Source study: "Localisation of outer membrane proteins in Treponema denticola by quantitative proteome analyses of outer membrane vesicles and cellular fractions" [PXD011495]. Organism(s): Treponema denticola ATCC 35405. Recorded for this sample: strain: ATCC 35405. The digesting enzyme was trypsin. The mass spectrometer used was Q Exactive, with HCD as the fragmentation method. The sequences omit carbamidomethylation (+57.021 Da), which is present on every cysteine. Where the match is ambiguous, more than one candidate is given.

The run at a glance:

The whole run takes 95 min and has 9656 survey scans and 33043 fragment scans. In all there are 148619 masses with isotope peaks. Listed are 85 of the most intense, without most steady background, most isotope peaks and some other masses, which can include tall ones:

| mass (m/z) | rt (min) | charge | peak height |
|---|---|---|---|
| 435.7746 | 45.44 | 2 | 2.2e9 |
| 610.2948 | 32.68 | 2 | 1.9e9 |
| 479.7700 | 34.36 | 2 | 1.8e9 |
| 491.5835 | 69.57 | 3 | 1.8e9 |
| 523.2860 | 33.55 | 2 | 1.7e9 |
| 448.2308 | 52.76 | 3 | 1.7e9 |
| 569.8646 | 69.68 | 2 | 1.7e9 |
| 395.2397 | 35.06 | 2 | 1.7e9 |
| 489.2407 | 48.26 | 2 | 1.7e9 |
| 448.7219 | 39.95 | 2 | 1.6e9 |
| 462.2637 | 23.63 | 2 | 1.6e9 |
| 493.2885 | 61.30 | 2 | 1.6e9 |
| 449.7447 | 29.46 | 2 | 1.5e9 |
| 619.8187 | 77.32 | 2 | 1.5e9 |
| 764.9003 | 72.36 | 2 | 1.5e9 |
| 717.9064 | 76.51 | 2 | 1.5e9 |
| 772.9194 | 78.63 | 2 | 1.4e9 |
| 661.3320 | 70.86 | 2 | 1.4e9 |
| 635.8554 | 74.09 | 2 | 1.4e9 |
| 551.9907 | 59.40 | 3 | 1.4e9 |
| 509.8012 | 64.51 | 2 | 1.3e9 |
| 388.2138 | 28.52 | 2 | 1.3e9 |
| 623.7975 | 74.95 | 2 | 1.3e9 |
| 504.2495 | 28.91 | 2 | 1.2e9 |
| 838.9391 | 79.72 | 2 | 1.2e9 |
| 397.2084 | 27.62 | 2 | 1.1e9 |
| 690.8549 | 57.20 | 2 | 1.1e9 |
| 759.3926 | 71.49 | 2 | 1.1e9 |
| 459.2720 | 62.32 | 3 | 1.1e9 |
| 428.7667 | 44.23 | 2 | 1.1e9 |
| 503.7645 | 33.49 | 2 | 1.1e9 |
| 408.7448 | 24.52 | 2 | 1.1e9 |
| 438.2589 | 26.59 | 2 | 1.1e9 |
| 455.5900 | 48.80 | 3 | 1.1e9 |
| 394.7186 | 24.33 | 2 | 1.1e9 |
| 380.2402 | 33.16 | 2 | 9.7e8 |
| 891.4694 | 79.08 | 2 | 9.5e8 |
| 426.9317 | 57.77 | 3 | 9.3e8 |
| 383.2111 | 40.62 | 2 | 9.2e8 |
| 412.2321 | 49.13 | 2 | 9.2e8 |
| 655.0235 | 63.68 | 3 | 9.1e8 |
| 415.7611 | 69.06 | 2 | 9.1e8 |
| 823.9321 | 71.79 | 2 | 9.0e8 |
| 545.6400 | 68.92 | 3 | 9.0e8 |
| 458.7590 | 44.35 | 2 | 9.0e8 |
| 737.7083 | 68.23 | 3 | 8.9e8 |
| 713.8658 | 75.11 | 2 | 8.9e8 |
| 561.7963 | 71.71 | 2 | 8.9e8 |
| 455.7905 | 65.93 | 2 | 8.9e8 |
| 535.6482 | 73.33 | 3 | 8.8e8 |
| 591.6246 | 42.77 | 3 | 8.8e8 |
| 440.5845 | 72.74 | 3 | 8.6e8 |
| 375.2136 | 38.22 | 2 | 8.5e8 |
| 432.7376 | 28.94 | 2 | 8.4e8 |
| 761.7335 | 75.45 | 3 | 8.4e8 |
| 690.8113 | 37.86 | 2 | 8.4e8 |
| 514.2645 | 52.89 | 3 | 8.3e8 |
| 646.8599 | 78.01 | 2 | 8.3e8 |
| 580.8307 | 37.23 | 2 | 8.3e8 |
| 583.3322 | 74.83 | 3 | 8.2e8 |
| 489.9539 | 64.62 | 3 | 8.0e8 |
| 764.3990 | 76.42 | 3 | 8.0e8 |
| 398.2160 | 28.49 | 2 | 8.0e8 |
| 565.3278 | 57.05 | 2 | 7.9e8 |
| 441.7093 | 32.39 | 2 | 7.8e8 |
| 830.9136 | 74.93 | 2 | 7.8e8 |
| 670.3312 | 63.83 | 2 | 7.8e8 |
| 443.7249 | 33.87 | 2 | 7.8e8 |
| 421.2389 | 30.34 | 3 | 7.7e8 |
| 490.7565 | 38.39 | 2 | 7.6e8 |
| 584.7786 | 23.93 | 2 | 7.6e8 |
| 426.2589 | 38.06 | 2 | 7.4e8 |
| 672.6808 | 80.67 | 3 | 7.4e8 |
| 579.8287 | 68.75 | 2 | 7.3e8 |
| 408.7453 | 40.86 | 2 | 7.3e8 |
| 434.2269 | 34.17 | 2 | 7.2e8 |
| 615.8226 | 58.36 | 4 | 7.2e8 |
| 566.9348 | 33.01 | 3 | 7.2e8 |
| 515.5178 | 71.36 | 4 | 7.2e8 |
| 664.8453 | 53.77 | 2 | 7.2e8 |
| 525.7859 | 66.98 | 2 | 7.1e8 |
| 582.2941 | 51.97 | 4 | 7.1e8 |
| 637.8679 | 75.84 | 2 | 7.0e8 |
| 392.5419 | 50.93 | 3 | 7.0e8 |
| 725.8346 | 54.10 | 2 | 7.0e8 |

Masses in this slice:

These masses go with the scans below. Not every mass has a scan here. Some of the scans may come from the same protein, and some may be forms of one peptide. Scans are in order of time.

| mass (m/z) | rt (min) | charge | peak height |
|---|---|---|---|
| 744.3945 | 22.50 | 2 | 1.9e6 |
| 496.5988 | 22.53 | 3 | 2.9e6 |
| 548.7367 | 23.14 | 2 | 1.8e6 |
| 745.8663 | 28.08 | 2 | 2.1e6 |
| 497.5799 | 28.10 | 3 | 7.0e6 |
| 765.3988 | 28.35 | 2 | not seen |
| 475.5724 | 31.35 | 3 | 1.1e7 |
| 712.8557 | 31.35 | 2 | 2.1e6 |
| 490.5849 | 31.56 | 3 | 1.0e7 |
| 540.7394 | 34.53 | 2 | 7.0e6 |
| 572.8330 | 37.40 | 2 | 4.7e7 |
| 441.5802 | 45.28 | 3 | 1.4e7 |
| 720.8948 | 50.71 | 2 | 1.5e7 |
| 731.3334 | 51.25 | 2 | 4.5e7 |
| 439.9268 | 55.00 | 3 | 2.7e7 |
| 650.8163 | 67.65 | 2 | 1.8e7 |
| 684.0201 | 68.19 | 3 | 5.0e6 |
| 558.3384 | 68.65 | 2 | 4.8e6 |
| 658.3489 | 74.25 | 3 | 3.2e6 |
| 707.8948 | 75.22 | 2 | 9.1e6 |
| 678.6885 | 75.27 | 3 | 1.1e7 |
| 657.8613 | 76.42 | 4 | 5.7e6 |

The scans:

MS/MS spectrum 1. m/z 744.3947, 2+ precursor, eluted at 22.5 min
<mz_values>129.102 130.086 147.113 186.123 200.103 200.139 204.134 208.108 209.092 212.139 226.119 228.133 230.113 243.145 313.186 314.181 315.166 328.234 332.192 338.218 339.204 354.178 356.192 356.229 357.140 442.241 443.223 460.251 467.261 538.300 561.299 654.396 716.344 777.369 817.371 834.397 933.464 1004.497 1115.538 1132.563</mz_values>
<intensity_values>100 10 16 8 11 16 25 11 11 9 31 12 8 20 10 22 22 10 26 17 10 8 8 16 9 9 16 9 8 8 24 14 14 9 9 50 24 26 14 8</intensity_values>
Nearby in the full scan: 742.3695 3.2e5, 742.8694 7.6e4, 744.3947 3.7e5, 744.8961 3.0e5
Assignment: KNIQAVGSETQQGK
Chance of being right: 99%
Source protein: DUF4139 domain-containing protein (TDE_2671, Q73JA4)
Annotation:
- 129.10: y1-H2O
- 130.09: y1-NH3
- 147.11: y1
- 186.12: y2-H2O
- 200.10: int QA
- 200.14: int NI-CO
- 204.13: y2
- 226.12: b2-NH3
- 228.13: int NI
- 230.11: int TQ
- 243.15: b2
- 313.19: int IQA
- 314.18: y3-H2O
- 315.17: y3-NH3
- 328.23: a3
- 332.19: y3
- 338.22: b3-H2O
- 339.20: b3-NH3
- 356.19: int NIQ
- 356.23: b3
- 442.24: y4-H2O
- 443.22: y4-NH3
- 460.25: y4
- 467.26: b4-NH3
- 538.30: b5-NH3
- 561.30: y5
- 654.40: b6
- 777.37: y7
- 817.37: y8-NH3
- 834.40: y8
- 933.46: y9
- 1004.50: y10
- 1115.54: y11-NH3
- 1132.56: y11

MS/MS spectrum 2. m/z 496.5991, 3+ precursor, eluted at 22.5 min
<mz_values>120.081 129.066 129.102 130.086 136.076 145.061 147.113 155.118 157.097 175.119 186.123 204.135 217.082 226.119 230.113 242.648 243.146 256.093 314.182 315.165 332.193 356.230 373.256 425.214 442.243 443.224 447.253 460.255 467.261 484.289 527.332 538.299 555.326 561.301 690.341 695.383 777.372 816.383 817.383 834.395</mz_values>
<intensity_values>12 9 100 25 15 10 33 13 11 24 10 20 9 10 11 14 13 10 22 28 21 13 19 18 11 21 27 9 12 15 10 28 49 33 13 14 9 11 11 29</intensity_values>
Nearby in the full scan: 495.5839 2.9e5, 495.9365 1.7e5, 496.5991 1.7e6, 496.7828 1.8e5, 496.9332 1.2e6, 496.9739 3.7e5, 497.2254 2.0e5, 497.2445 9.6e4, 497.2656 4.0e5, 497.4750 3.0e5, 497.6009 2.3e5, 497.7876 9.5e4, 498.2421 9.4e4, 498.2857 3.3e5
Same neutral mass as scan 1, at another charge and at about the same time. Shared peaks include that scan's b3, y1, y2, y3, y4, y5, y7 and y8.
Assignment: KNIQAVGSETQQGK
Chance of being right: 99%
Source protein: DUF4139 domain-containing protein (TDE_2671, Q73JA4)
Annotation:
- 129.10: y1-H2O
- 130.09: y1-NH3
- 145.06: int GS
- 147.11: y1
- 157.10: int VG
- 186.12: y2-H2O
- 204.14: y2
- 217.08: int SE
- 226.12: b2-NH3
- 230.11: int TQ
- 242.65: b4^2
- 243.15: b2
- 314.18: y3-H2O
- 315.17: y3-NH3
- 332.19: y3
- 356.23: b3
- 442.24: y4-H2O
- 443.22: y4-NH3
- 460.26: y4
- 467.26: b4-NH3
- 484.29: b4
- 527.33: a5
- 538.30: b5-NH3
- 555.33: b5
- 561.30: y5
- 690.34: y6
- 777.37: y7
- 816.38: y8-H2O
- 817.38: y8-H2O M+1
- 834.40: y8

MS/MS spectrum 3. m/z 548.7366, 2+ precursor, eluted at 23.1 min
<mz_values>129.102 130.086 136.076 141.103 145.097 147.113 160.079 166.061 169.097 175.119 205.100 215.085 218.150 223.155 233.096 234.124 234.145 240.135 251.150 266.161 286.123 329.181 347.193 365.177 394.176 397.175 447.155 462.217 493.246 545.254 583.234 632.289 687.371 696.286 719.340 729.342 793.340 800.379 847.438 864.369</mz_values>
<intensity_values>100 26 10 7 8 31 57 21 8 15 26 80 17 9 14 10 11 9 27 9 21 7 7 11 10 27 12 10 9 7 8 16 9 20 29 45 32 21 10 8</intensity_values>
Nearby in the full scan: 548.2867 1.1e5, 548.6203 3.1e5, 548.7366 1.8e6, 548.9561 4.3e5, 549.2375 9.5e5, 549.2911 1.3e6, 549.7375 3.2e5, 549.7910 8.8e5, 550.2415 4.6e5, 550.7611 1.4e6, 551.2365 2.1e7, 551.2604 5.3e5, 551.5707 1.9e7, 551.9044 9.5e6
Assignment: MTAPSM[+15.9949]DEAK
Chance of being right: 99%
Source protein: DUF4139 domain-containing protein (TDE_2671, Q73JA4)
Annotation:
- 129.10: y1-H2O
- 130.09: y1-NH3
- 147.11: y1
- 205.10: a2
- 215.09: b2-H2O
- 218.15: y2
- 233.10: b2
- 286.12: b3-H2O
- 329.18: y3-H2O
- 347.19: y3
- 365.18: y7-CH4SO^2
- 397.18: y7^2
- 447.16: int PSM[+15.9949]D
- 462.22: y4
- 545.25: y5-CH4SO
- 632.29: y6-CH4SO
- 696.29: y6
- 729.34: y7-CH4SO
- 793.34: y7
- 800.38: y8-CH4SO
- 864.37: y8

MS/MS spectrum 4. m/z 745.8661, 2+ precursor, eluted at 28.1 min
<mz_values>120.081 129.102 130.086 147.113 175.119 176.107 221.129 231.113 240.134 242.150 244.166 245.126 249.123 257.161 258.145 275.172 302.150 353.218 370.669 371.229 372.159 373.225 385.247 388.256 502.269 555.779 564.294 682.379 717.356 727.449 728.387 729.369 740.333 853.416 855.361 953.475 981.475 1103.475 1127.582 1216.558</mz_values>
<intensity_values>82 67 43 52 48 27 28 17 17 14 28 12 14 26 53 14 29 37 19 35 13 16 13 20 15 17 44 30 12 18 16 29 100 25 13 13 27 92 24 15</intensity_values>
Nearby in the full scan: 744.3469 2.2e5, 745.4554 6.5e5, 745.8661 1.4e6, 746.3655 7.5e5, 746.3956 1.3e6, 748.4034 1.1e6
Assignment: FTDPQRNEDLQK
Chance of being right: 90%
Source protein: DUF4139 domain-containing protein (TDE_2671, Q73JA4)
Annotation:
- 120.08: imm. F
- 129.10: y1-H2O
- 130.09: y1-NH3
- 147.11: y1
- 221.13: a2
- 231.11: b2-H2O
- 242.15: int LQ
- 249.12: b2
- 257.16: y2-H2O
- 258.15: y2-NH3
- 275.17: y2
- 371.23: y3-NH3
- 388.26: y3
- 555.78: y9-NH3^2
- 564.29: y9^2
- 740.33: int PQRNED
- 1103.48: b9
- 1127.58: y9
- 1216.56: b10

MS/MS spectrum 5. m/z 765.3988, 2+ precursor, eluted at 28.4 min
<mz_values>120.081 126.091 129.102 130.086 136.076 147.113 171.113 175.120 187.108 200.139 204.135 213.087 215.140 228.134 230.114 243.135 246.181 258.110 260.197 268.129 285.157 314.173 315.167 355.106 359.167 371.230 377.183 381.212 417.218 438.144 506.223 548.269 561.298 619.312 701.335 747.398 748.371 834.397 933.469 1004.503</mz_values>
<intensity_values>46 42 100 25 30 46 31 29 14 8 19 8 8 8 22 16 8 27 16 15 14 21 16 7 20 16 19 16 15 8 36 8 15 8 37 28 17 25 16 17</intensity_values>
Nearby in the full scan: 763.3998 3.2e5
Against scan 2, the neutral mass is about 42.01 Da heavier. Shared peaks include that scan's y1, y2, y5 and y8. Shifted by that mass: scan 2's b2 to 285.16.
Assignment: [+42.0106]-KNIQAVGSETQQGK
Chance of being right: 85%
Source protein: DUF4139 domain-containing protein (TDE_2671, Q73JA4)
Annotation:
- 129.10: y1-H2O
- 130.09: y1-NH3
- 147.11: y1
- 171.11: b1
- 187.11: y2-NH3
- 204.14: y2
- 228.13: int AVG
- 268.13: b2-NH3
- 285.16: b2
- 315.17: y3-NH3
- 381.21: b3-NH3
- 561.30: y5
- 834.40: y8
- 933.47: y9
- 1004.50: y10

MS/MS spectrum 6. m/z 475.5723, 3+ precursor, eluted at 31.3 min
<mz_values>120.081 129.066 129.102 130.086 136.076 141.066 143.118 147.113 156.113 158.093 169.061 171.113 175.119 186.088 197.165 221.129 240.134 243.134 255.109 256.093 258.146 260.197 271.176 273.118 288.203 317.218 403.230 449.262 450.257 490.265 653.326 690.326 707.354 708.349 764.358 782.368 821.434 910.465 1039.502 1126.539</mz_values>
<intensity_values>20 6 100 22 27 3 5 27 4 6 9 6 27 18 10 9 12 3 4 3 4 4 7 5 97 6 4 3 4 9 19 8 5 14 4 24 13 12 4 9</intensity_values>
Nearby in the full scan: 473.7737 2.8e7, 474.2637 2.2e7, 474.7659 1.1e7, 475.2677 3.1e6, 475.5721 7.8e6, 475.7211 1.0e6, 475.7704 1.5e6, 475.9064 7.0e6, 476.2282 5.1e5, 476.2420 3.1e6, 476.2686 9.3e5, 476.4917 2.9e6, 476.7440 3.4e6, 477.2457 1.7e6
Assignment: IGQSEKEYSDLR
Chance of being right: 99%
Source protein: DUF4139 domain-containing protein (TDE_2671, Q73JA4)
Annotation:
- 136.08: imm. Y
- 143.12: a2
- 158.09: y1-NH3
- 171.11: b2
- 175.12: y1
- 186.09: int GQ
- 240.13: int EK-H2O
- 255.11: int GQS-H2O
- 258.15: int EK
- 271.18: a3
- 273.12: int GQS
- 288.20: y2
- 403.23: y3
- 490.27: y4
- 653.33: y5
- 764.36: y6-H2O
- 782.37: y6
- 910.47: y7
- 1039.50: y8
- 1126.54: y9

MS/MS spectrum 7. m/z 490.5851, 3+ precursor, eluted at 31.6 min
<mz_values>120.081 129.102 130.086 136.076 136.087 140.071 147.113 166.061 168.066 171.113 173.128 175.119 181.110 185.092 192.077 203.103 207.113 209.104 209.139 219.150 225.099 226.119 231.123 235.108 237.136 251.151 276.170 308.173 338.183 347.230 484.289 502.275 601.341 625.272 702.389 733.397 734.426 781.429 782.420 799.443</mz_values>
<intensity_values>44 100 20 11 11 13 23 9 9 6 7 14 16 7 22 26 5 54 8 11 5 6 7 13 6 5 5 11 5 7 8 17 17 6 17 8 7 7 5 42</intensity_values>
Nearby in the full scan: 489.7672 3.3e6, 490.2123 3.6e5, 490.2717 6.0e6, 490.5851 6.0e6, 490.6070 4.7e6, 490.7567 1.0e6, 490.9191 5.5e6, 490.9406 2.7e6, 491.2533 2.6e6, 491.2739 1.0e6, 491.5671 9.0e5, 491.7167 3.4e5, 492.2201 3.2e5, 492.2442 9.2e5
Assignment: TEDFDKHIHSLK
Chance of being right: 90%
Source protein: DUF4139 domain-containing protein (TDE_2671, Q73JA4)
Annotation:
- 120.08: imm. F
- 129.10: y1-H2O
- 130.09: y1-NH3
- 147.11: y1
- 203.10: a2
- 338.18: int IHS
- 347.23: y3
- 484.29: y4
- 734.43: y6
Apparently also in the isolation window: AHVSFKPTVAQQR [z=3] - y1 175.12, b2 209.10, b3 308.17, y4 502.28, y5 601.34, y6 702.39, y7 799.44

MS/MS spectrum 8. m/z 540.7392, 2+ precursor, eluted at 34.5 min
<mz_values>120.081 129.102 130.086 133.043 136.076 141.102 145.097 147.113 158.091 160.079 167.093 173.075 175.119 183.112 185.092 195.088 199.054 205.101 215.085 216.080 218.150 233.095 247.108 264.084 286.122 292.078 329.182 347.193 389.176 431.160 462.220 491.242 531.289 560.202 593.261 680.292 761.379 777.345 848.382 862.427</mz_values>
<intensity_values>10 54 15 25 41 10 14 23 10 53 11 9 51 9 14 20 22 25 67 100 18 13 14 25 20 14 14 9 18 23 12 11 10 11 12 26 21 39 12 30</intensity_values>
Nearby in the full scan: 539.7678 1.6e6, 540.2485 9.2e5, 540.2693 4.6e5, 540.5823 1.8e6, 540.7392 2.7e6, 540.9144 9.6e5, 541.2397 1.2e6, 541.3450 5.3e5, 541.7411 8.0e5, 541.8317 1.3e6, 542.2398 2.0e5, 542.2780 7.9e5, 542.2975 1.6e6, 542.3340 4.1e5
Compared with scan 3, the neutral mass is about 15.99 Da lighter. Shared peaks include scan 3's b2, y1, y2, y3 and y4. Moved by the same mass, divided by the ion's charge: that scan's y6 to 680.29, y7 to 777.35, y7^2 to 389.18, y8 to 848.38.
Assignment: MTAPSMDEAK
Chance of being right: 99%
Source protein: DUF4139 domain-containing protein (TDE_2671, Q73JA4)
Annotation:
- 129.10: y1-H2O
- 130.09: y1-NH3
- 147.11: y1
- 205.10: a2
- 215.09: b2-H2O
- 218.15: y2
- 233.10: b2
- 286.12: b3-H2O
- 329.18: y3-H2O
- 347.19: y3
- 389.18: y7^2
- 431.16: int PSMD
- 462.22: y4
- 560.20: int PSMDE
- 593.26: y5
- 680.29: y6
- 777.35: y7
- 848.38: y8

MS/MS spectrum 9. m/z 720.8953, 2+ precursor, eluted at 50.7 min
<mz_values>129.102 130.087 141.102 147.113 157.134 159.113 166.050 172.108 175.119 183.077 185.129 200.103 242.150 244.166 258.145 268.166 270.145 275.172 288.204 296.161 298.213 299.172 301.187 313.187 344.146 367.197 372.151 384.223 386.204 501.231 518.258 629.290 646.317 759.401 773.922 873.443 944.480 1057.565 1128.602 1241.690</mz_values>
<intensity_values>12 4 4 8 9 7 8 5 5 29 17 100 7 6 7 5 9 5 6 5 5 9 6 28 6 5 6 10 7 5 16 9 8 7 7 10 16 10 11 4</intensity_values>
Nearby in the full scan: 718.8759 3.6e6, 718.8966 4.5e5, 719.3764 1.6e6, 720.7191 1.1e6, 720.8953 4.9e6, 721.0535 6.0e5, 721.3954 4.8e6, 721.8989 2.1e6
Assignment: AQIALANLQNEQK
Chance of being right: 99%
Source protein: DUF4139 domain-containing protein (TDE_2671, Q73JA4)
Annotation:
- 129.10: y1-H2O
- 130.09: y1-NH3
- 147.11: y1
- 157.13: int IA-CO
- 172.11: a2
- 183.08: b2-NH3
- 185.13: int IA
- 200.10: b2
- 242.15: int QI
- 258.15: y2-NH3
- 275.17: y2
- 296.16: b3-NH3
- 298.21: int IAL
- 299.17: int LAN
- 313.19: b3
- 367.20: b4-NH3
- 372.15: int QNE
- 384.22: b4
- 386.20: y3-H2O
- 501.23: y4-NH3
- 518.26: y4
- 629.29: y5-NH3
- 646.32: y5
- 759.40: y6
- 873.44: y7
- 944.48: y8
- 1057.57: y9
- 1128.60: y10
- 1241.69: y11

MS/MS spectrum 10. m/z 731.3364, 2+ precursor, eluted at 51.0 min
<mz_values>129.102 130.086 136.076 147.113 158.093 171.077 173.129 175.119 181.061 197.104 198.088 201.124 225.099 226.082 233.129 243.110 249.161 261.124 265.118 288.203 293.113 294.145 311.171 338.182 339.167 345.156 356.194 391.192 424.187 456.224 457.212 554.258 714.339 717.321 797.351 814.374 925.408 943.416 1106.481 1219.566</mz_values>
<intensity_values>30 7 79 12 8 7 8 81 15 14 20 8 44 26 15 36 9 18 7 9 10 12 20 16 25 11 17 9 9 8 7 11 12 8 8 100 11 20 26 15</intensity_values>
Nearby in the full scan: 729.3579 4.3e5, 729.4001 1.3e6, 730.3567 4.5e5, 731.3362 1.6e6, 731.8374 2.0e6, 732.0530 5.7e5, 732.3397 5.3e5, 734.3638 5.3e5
Assignment: QNLYEPYYTDR
Chance of being right: 99%
Source protein: DUF4139 domain-containing protein (TDE_2671, Q73JA4)
Annotation:
- 136.08: imm. Y
- 158.09: y1-NH3
- 175.12: y1
- 225.10: b2-H2O
- 226.08: b2-NH3
- 233.13: int PY-CO
- 243.11: b2
- 261.12: int PY
- 265.12: int YT
- 293.11: int YE
- 338.18: b3-H2O
- 339.17: b3-NH3
- 356.19: b3
- 391.19: y3
- 424.19: int PYY
- 554.26: y4
- 717.32: y5
- 797.35: y6-NH3
- 814.37: y6
- 925.41: y7-H2O
- 943.42: y7
- 1106.48: y8
- 1219.57: y9

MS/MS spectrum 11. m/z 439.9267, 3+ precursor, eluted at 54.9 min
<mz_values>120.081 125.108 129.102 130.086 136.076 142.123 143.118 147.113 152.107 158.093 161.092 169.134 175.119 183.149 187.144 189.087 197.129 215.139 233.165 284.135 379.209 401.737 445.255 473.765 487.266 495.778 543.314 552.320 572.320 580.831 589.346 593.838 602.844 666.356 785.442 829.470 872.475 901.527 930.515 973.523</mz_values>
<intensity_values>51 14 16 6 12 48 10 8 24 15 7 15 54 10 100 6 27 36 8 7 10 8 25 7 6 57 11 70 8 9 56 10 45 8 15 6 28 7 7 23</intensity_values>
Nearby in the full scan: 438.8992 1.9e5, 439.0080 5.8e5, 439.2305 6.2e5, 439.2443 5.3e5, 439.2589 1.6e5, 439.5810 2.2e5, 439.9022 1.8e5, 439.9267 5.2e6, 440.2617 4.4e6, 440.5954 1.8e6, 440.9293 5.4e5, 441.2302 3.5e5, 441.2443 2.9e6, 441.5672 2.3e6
Assignment: LTLTSGRPIGFR
Chance of being right: 99%
Source protein: DUF4139 domain-containing protein (TDE_2671, Q73JA4)
Annotation:
- 120.08: imm. F
- 158.09: y1-NH3
- 161.09: int TS-CO
- 175.12: y1
- 187.14: a2
- 189.09: int TS
- 197.13: b2-H2O
- 215.14: b2
- 379.21: y3
- 401.74: y7^2
- 445.26: y8^2
- 487.27: y9-NH3^2
- 495.78: y9^2
- 543.31: y10-H2O^2
- 552.32: y10^2
- 589.35: y5
- 593.84: y11-H2O^2
- 602.84: y11^2
- 785.44: y7-NH3
- 872.48: y8-NH3
- 973.52: y9-NH3

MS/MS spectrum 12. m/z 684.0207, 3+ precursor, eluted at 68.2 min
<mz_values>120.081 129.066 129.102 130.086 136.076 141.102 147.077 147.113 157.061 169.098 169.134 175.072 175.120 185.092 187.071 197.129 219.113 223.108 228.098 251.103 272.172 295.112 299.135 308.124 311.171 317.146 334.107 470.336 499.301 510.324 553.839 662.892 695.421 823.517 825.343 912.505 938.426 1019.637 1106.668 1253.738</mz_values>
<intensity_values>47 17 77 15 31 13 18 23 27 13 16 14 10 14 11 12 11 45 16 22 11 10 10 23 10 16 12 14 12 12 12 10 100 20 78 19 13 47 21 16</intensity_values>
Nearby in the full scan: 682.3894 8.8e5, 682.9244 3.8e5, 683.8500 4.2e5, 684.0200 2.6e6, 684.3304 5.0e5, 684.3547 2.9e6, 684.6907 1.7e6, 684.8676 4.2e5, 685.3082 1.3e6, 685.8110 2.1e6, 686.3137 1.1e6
Assignment: SSAGEM[+15.9949]FAFSPVKPVNLPR
Chance of being right: 99%
Source protein: DUF4139 domain-containing protein (TDE_2671, Q73JA4)
Annotation:
- 120.08: imm. F
- 129.07: int AG
- 147.08: a2
- 157.06: b2-H2O
- 169.13: int PV-CO
- 175.07: b2
- 175.12: y1
- 185.09: int SP
- 187.07: int GE
- 197.13: int PV
- 219.11: int FA
- 228.10: b3-H2O
- 272.17: y2
- 295.11: int M[+15.9949]F
- 311.17: int PVN
- 334.11: int GEM[+15.9949]
- 499.30: y4
- 510.32: y9^2
- 553.84: y10^2
- 662.89: y12^2
- 695.42: y6
- 823.52: y7
- 1019.64: y9
- 1106.67: y10
- 1253.74: y11

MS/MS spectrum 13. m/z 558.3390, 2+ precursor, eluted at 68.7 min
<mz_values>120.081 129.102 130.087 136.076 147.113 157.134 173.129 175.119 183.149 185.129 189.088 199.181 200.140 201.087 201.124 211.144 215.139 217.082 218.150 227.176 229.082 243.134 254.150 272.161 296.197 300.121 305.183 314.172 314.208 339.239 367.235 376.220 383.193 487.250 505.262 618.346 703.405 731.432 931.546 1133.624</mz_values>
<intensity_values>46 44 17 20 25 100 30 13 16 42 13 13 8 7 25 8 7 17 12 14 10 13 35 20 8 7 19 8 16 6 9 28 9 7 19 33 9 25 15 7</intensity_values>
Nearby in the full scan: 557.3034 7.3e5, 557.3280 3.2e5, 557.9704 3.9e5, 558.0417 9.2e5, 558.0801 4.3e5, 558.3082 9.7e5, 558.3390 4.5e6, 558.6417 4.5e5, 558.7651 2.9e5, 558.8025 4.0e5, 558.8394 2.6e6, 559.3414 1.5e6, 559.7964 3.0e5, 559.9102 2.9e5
Assignment: ALSLILEASAK
Chance of being right: 99%
Source protein: DUF4139 domain-containing protein (TDE_2671, Q73JA4)
Annotation:
- 129.10: y1-H2O
- 130.09: y1-NH3
- 147.11: y1
- 157.13: a2
- 185.13: b2
- 199.18: int LI-CO
- 200.14: y2-H2O
- 201.09: int EA
- 201.12: y2-NH3
- 215.14: int LE-CO
- 218.15: y2
- 227.18: int LI
- 243.13: int LE
- 254.15: b3-H2O
- 272.16: b3
- 296.20: int LSL-H2O
- 305.18: y3
- 314.17: int LEA
- 314.21: int LSL
- 367.24: b4-H2O
- 376.22: y4
- 487.25: y5-H2O
- 505.26: y5
- 618.35: y6
- 731.43: y7
- 931.55: y9

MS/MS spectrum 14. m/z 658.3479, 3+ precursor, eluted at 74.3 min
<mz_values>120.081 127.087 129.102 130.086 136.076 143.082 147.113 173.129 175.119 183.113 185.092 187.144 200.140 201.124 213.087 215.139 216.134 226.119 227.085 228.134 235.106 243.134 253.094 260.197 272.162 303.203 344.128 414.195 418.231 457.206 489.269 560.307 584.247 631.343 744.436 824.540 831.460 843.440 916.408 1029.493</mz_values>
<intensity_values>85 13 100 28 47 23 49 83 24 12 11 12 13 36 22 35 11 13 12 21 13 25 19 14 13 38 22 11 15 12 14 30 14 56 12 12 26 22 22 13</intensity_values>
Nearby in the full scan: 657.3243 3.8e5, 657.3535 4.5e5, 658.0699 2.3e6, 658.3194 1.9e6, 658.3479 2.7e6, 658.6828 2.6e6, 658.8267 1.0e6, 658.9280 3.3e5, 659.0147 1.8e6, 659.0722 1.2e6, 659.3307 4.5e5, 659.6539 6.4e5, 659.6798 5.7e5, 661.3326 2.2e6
Assignment: IEDSKPDMILSIAAADGVK
Chance of being right: 99%
Source protein: DUF4139 domain-containing protein (TDE_2671, Q73JA4)
Annotation:
- 129.10: y1-H2O
- 130.09: y1-NH3
- 147.11: y1
- 215.14: a2
- 243.13: b2
- 272.16: int SIA
- 303.20: y3
- 344.13: int PDM
- 418.23: y4
- 489.27: y5
- 560.31: y6
- 631.34: y7
- 744.44: y8
- 831.46: y9
- 916.41: b8
- 1029.49: b9

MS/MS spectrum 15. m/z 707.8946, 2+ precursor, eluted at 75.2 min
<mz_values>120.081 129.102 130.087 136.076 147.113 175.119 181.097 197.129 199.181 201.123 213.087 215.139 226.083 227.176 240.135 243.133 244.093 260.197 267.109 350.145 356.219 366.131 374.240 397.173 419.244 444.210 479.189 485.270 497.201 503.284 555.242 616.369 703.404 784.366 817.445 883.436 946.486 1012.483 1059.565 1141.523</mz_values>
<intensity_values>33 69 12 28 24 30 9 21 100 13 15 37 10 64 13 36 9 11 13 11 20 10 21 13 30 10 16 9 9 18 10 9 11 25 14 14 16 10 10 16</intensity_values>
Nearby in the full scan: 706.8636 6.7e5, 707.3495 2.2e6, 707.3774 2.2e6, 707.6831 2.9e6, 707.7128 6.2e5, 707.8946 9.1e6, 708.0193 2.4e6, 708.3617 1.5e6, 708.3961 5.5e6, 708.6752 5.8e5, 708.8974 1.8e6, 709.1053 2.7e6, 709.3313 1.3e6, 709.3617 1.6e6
Assignment: LLEIENSLENLK
Chance of being right: 99%
Source protein: DUF4139 domain-containing protein (TDE_2671, Q73JA4)
Annotation:
- 129.10: y1-H2O
- 130.09: y1-NH3
- 147.11: y1
- 199.18: a2
- 227.18: b2
- 260.20: y2
- 356.22: b3
- 374.24: y3
- 444.21: int IENS
- 485.27: y4-H2O
- 503.28: y4
- 616.37: y5
- 703.40: y6
- 817.45: y7
- 946.49: y8
- 1059.57: y9

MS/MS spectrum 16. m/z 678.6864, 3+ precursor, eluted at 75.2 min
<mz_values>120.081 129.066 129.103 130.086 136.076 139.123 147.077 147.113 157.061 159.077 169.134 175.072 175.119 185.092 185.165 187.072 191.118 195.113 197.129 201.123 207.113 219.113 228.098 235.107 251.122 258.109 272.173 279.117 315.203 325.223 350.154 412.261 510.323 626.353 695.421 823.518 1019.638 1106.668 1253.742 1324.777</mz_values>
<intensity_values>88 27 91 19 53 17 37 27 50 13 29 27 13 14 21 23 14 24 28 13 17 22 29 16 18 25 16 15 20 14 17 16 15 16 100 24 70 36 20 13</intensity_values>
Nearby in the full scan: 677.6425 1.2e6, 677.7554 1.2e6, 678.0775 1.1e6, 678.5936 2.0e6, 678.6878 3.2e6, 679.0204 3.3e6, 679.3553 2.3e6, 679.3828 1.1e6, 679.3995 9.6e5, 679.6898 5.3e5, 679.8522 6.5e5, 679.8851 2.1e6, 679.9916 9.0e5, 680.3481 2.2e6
Compared with scan 12, this peptide measures about 16.00 Da lighter. The peaks in common include that scan's y1, y2, y6, y7, y9, y9^2, y10 and y11.
Assignment: SSAGEMFAFSPVKPVNLPR
Chance of being right: 99%
Source protein: DUF4139 domain-containing protein (TDE_2671, Q73JA4)
Annotation:
- 120.08: imm. F
- 129.07: int AG
- 147.08: a2
- 157.06: b2-H2O
- 159.08: int SA
- 169.13: int PV-CO
- 175.07: b2
- 175.12: y1
- 185.09: int SP
- 187.07: int GE
- 191.12: int FA-CO
- 197.13: int PV
- 207.11: int FS-CO
- 219.11: int FA
- 228.10: b3-H2O
- 235.11: int FS
- 251.12: int MF-CO
- 258.11: int AGE
- 272.17: y2
- 279.12: int MF
- 325.22: int PVK
- 350.15: int MFA
- 412.26: y7^2
- 510.32: y9^2
- 695.42: y6
- 823.52: y7
- 1019.64: y9
- 1106.67: y10
- 1253.74: y11
- 1324.78: y12

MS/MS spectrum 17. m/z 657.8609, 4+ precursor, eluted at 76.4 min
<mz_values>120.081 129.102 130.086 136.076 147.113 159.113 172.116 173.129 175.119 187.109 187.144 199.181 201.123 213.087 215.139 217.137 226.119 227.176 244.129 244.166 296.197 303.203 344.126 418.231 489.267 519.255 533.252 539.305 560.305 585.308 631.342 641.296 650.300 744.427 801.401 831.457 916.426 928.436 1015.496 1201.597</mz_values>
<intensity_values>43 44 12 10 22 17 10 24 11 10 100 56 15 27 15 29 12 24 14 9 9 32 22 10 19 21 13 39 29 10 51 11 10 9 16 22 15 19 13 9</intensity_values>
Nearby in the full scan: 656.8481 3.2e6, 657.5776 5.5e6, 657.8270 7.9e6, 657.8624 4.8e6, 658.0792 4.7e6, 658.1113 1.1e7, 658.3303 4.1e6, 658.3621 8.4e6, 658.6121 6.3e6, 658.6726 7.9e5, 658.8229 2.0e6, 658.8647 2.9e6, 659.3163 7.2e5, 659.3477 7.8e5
Compared with scan 14, the neutral mass is about 655.39 Da heavier. Recurring here: that scan's y1, y3, y4, y5, y6, y7, y8 and y9.
Assignment: ILSVDKIEDSKPDMILSIAAADGVK
Chance of being right: 90%
Source protein: DUF4139 domain-containing protein (TDE_2671, Q73JA4)
Annotation:
- 129.10: y1-H2O
- 130.09: y1-NH3
- 147.11: y1
- 199.18: a2
- 227.18: b2
- 296.20: b3-H2O
- 303.20: y3
- 344.13: int PDM
- 418.23: y4
- 489.27: y5
- 560.31: y6
- 631.34: y7
- 744.43: y8
- 831.46: y9

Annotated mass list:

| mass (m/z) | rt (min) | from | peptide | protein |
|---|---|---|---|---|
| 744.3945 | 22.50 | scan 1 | KNIQAVGSETQQGK | DUF4139 domain-containing protein (Q73JA4) |
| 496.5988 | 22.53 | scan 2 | KNIQAVGSETQQGK | DUF4139 domain-containing protein (Q73JA4) |
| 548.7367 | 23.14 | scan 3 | MTAPSM[+15.9949]DEAK | DUF4139 domain-containing protein (Q73JA4) |
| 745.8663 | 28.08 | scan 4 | FTDPQRNEDLQK | DUF4139 domain-containing protein (Q73JA4) |
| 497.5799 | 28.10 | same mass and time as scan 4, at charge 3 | FTDPQRNEDLQK | DUF4139 domain-containing protein (Q73JA4) |
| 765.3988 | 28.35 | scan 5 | [+42.0106]-KNIQAVGSETQQGK | DUF4139 domain-containing protein (Q73JA4) |
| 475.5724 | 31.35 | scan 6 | IGQSEKEYSDLR | DUF4139 domain-containing protein (Q73JA4) |
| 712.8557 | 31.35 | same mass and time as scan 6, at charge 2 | IGQSEKEYSDLR | DUF4139 domain-containing protein (Q73JA4) |
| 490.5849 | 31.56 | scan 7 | TEDFDKHIHSLK | DUF4139 domain-containing protein (Q73JA4) |
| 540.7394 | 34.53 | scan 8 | MTAPSMDEAK | DUF4139 domain-containing protein (Q73JA4) |
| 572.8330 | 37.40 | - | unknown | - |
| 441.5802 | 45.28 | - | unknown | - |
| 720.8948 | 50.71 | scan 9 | AQIALANLQNEQK | DUF4139 domain-containing protein (Q73JA4) |
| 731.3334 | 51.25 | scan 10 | QNLYEPYYTDR | DUF4139 domain-containing protein (Q73JA4) |
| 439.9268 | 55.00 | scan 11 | LTLTSGRPIGFR | DUF4139 domain-containing protein (Q73JA4) |
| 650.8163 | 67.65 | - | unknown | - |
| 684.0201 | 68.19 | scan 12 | SSAGEM[+15.9949]FAFSPVKPVNLPR | DUF4139 domain-containing protein (Q73JA4) |
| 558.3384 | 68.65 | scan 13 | ALSLILEASAK | DUF4139 domain-containing protein (Q73JA4) |
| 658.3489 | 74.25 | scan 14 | IEDSKPDMILSIAAADGVK | DUF4139 domain-containing protein (Q73JA4) |
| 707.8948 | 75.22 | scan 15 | LLEIENSLENLK | DUF4139 domain-containing protein (Q73JA4) |
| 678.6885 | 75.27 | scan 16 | SSAGEMFAFSPVKPVNLPR | DUF4139 domain-containing protein (Q73JA4) |
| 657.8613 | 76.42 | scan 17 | ILSVDKIEDSKPDMILSIAAADGVK | DUF4139 domain-containing protein (Q73JA4) |

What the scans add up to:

- Scans 1, 2, 3, 4, 5, 6, 7, 8, 9, 10, 11, 12, 13, 14, 15, 16 and 17: 13 peptides of DUF4139 domain-containing protein (TDE_2671, Q73JA4). These scans cover residues 123-147, 159-181, 243-265, 307-316, 329-347, 436-447, 569-581, 592-605, 611-622 and 625-636 of its 649 residues.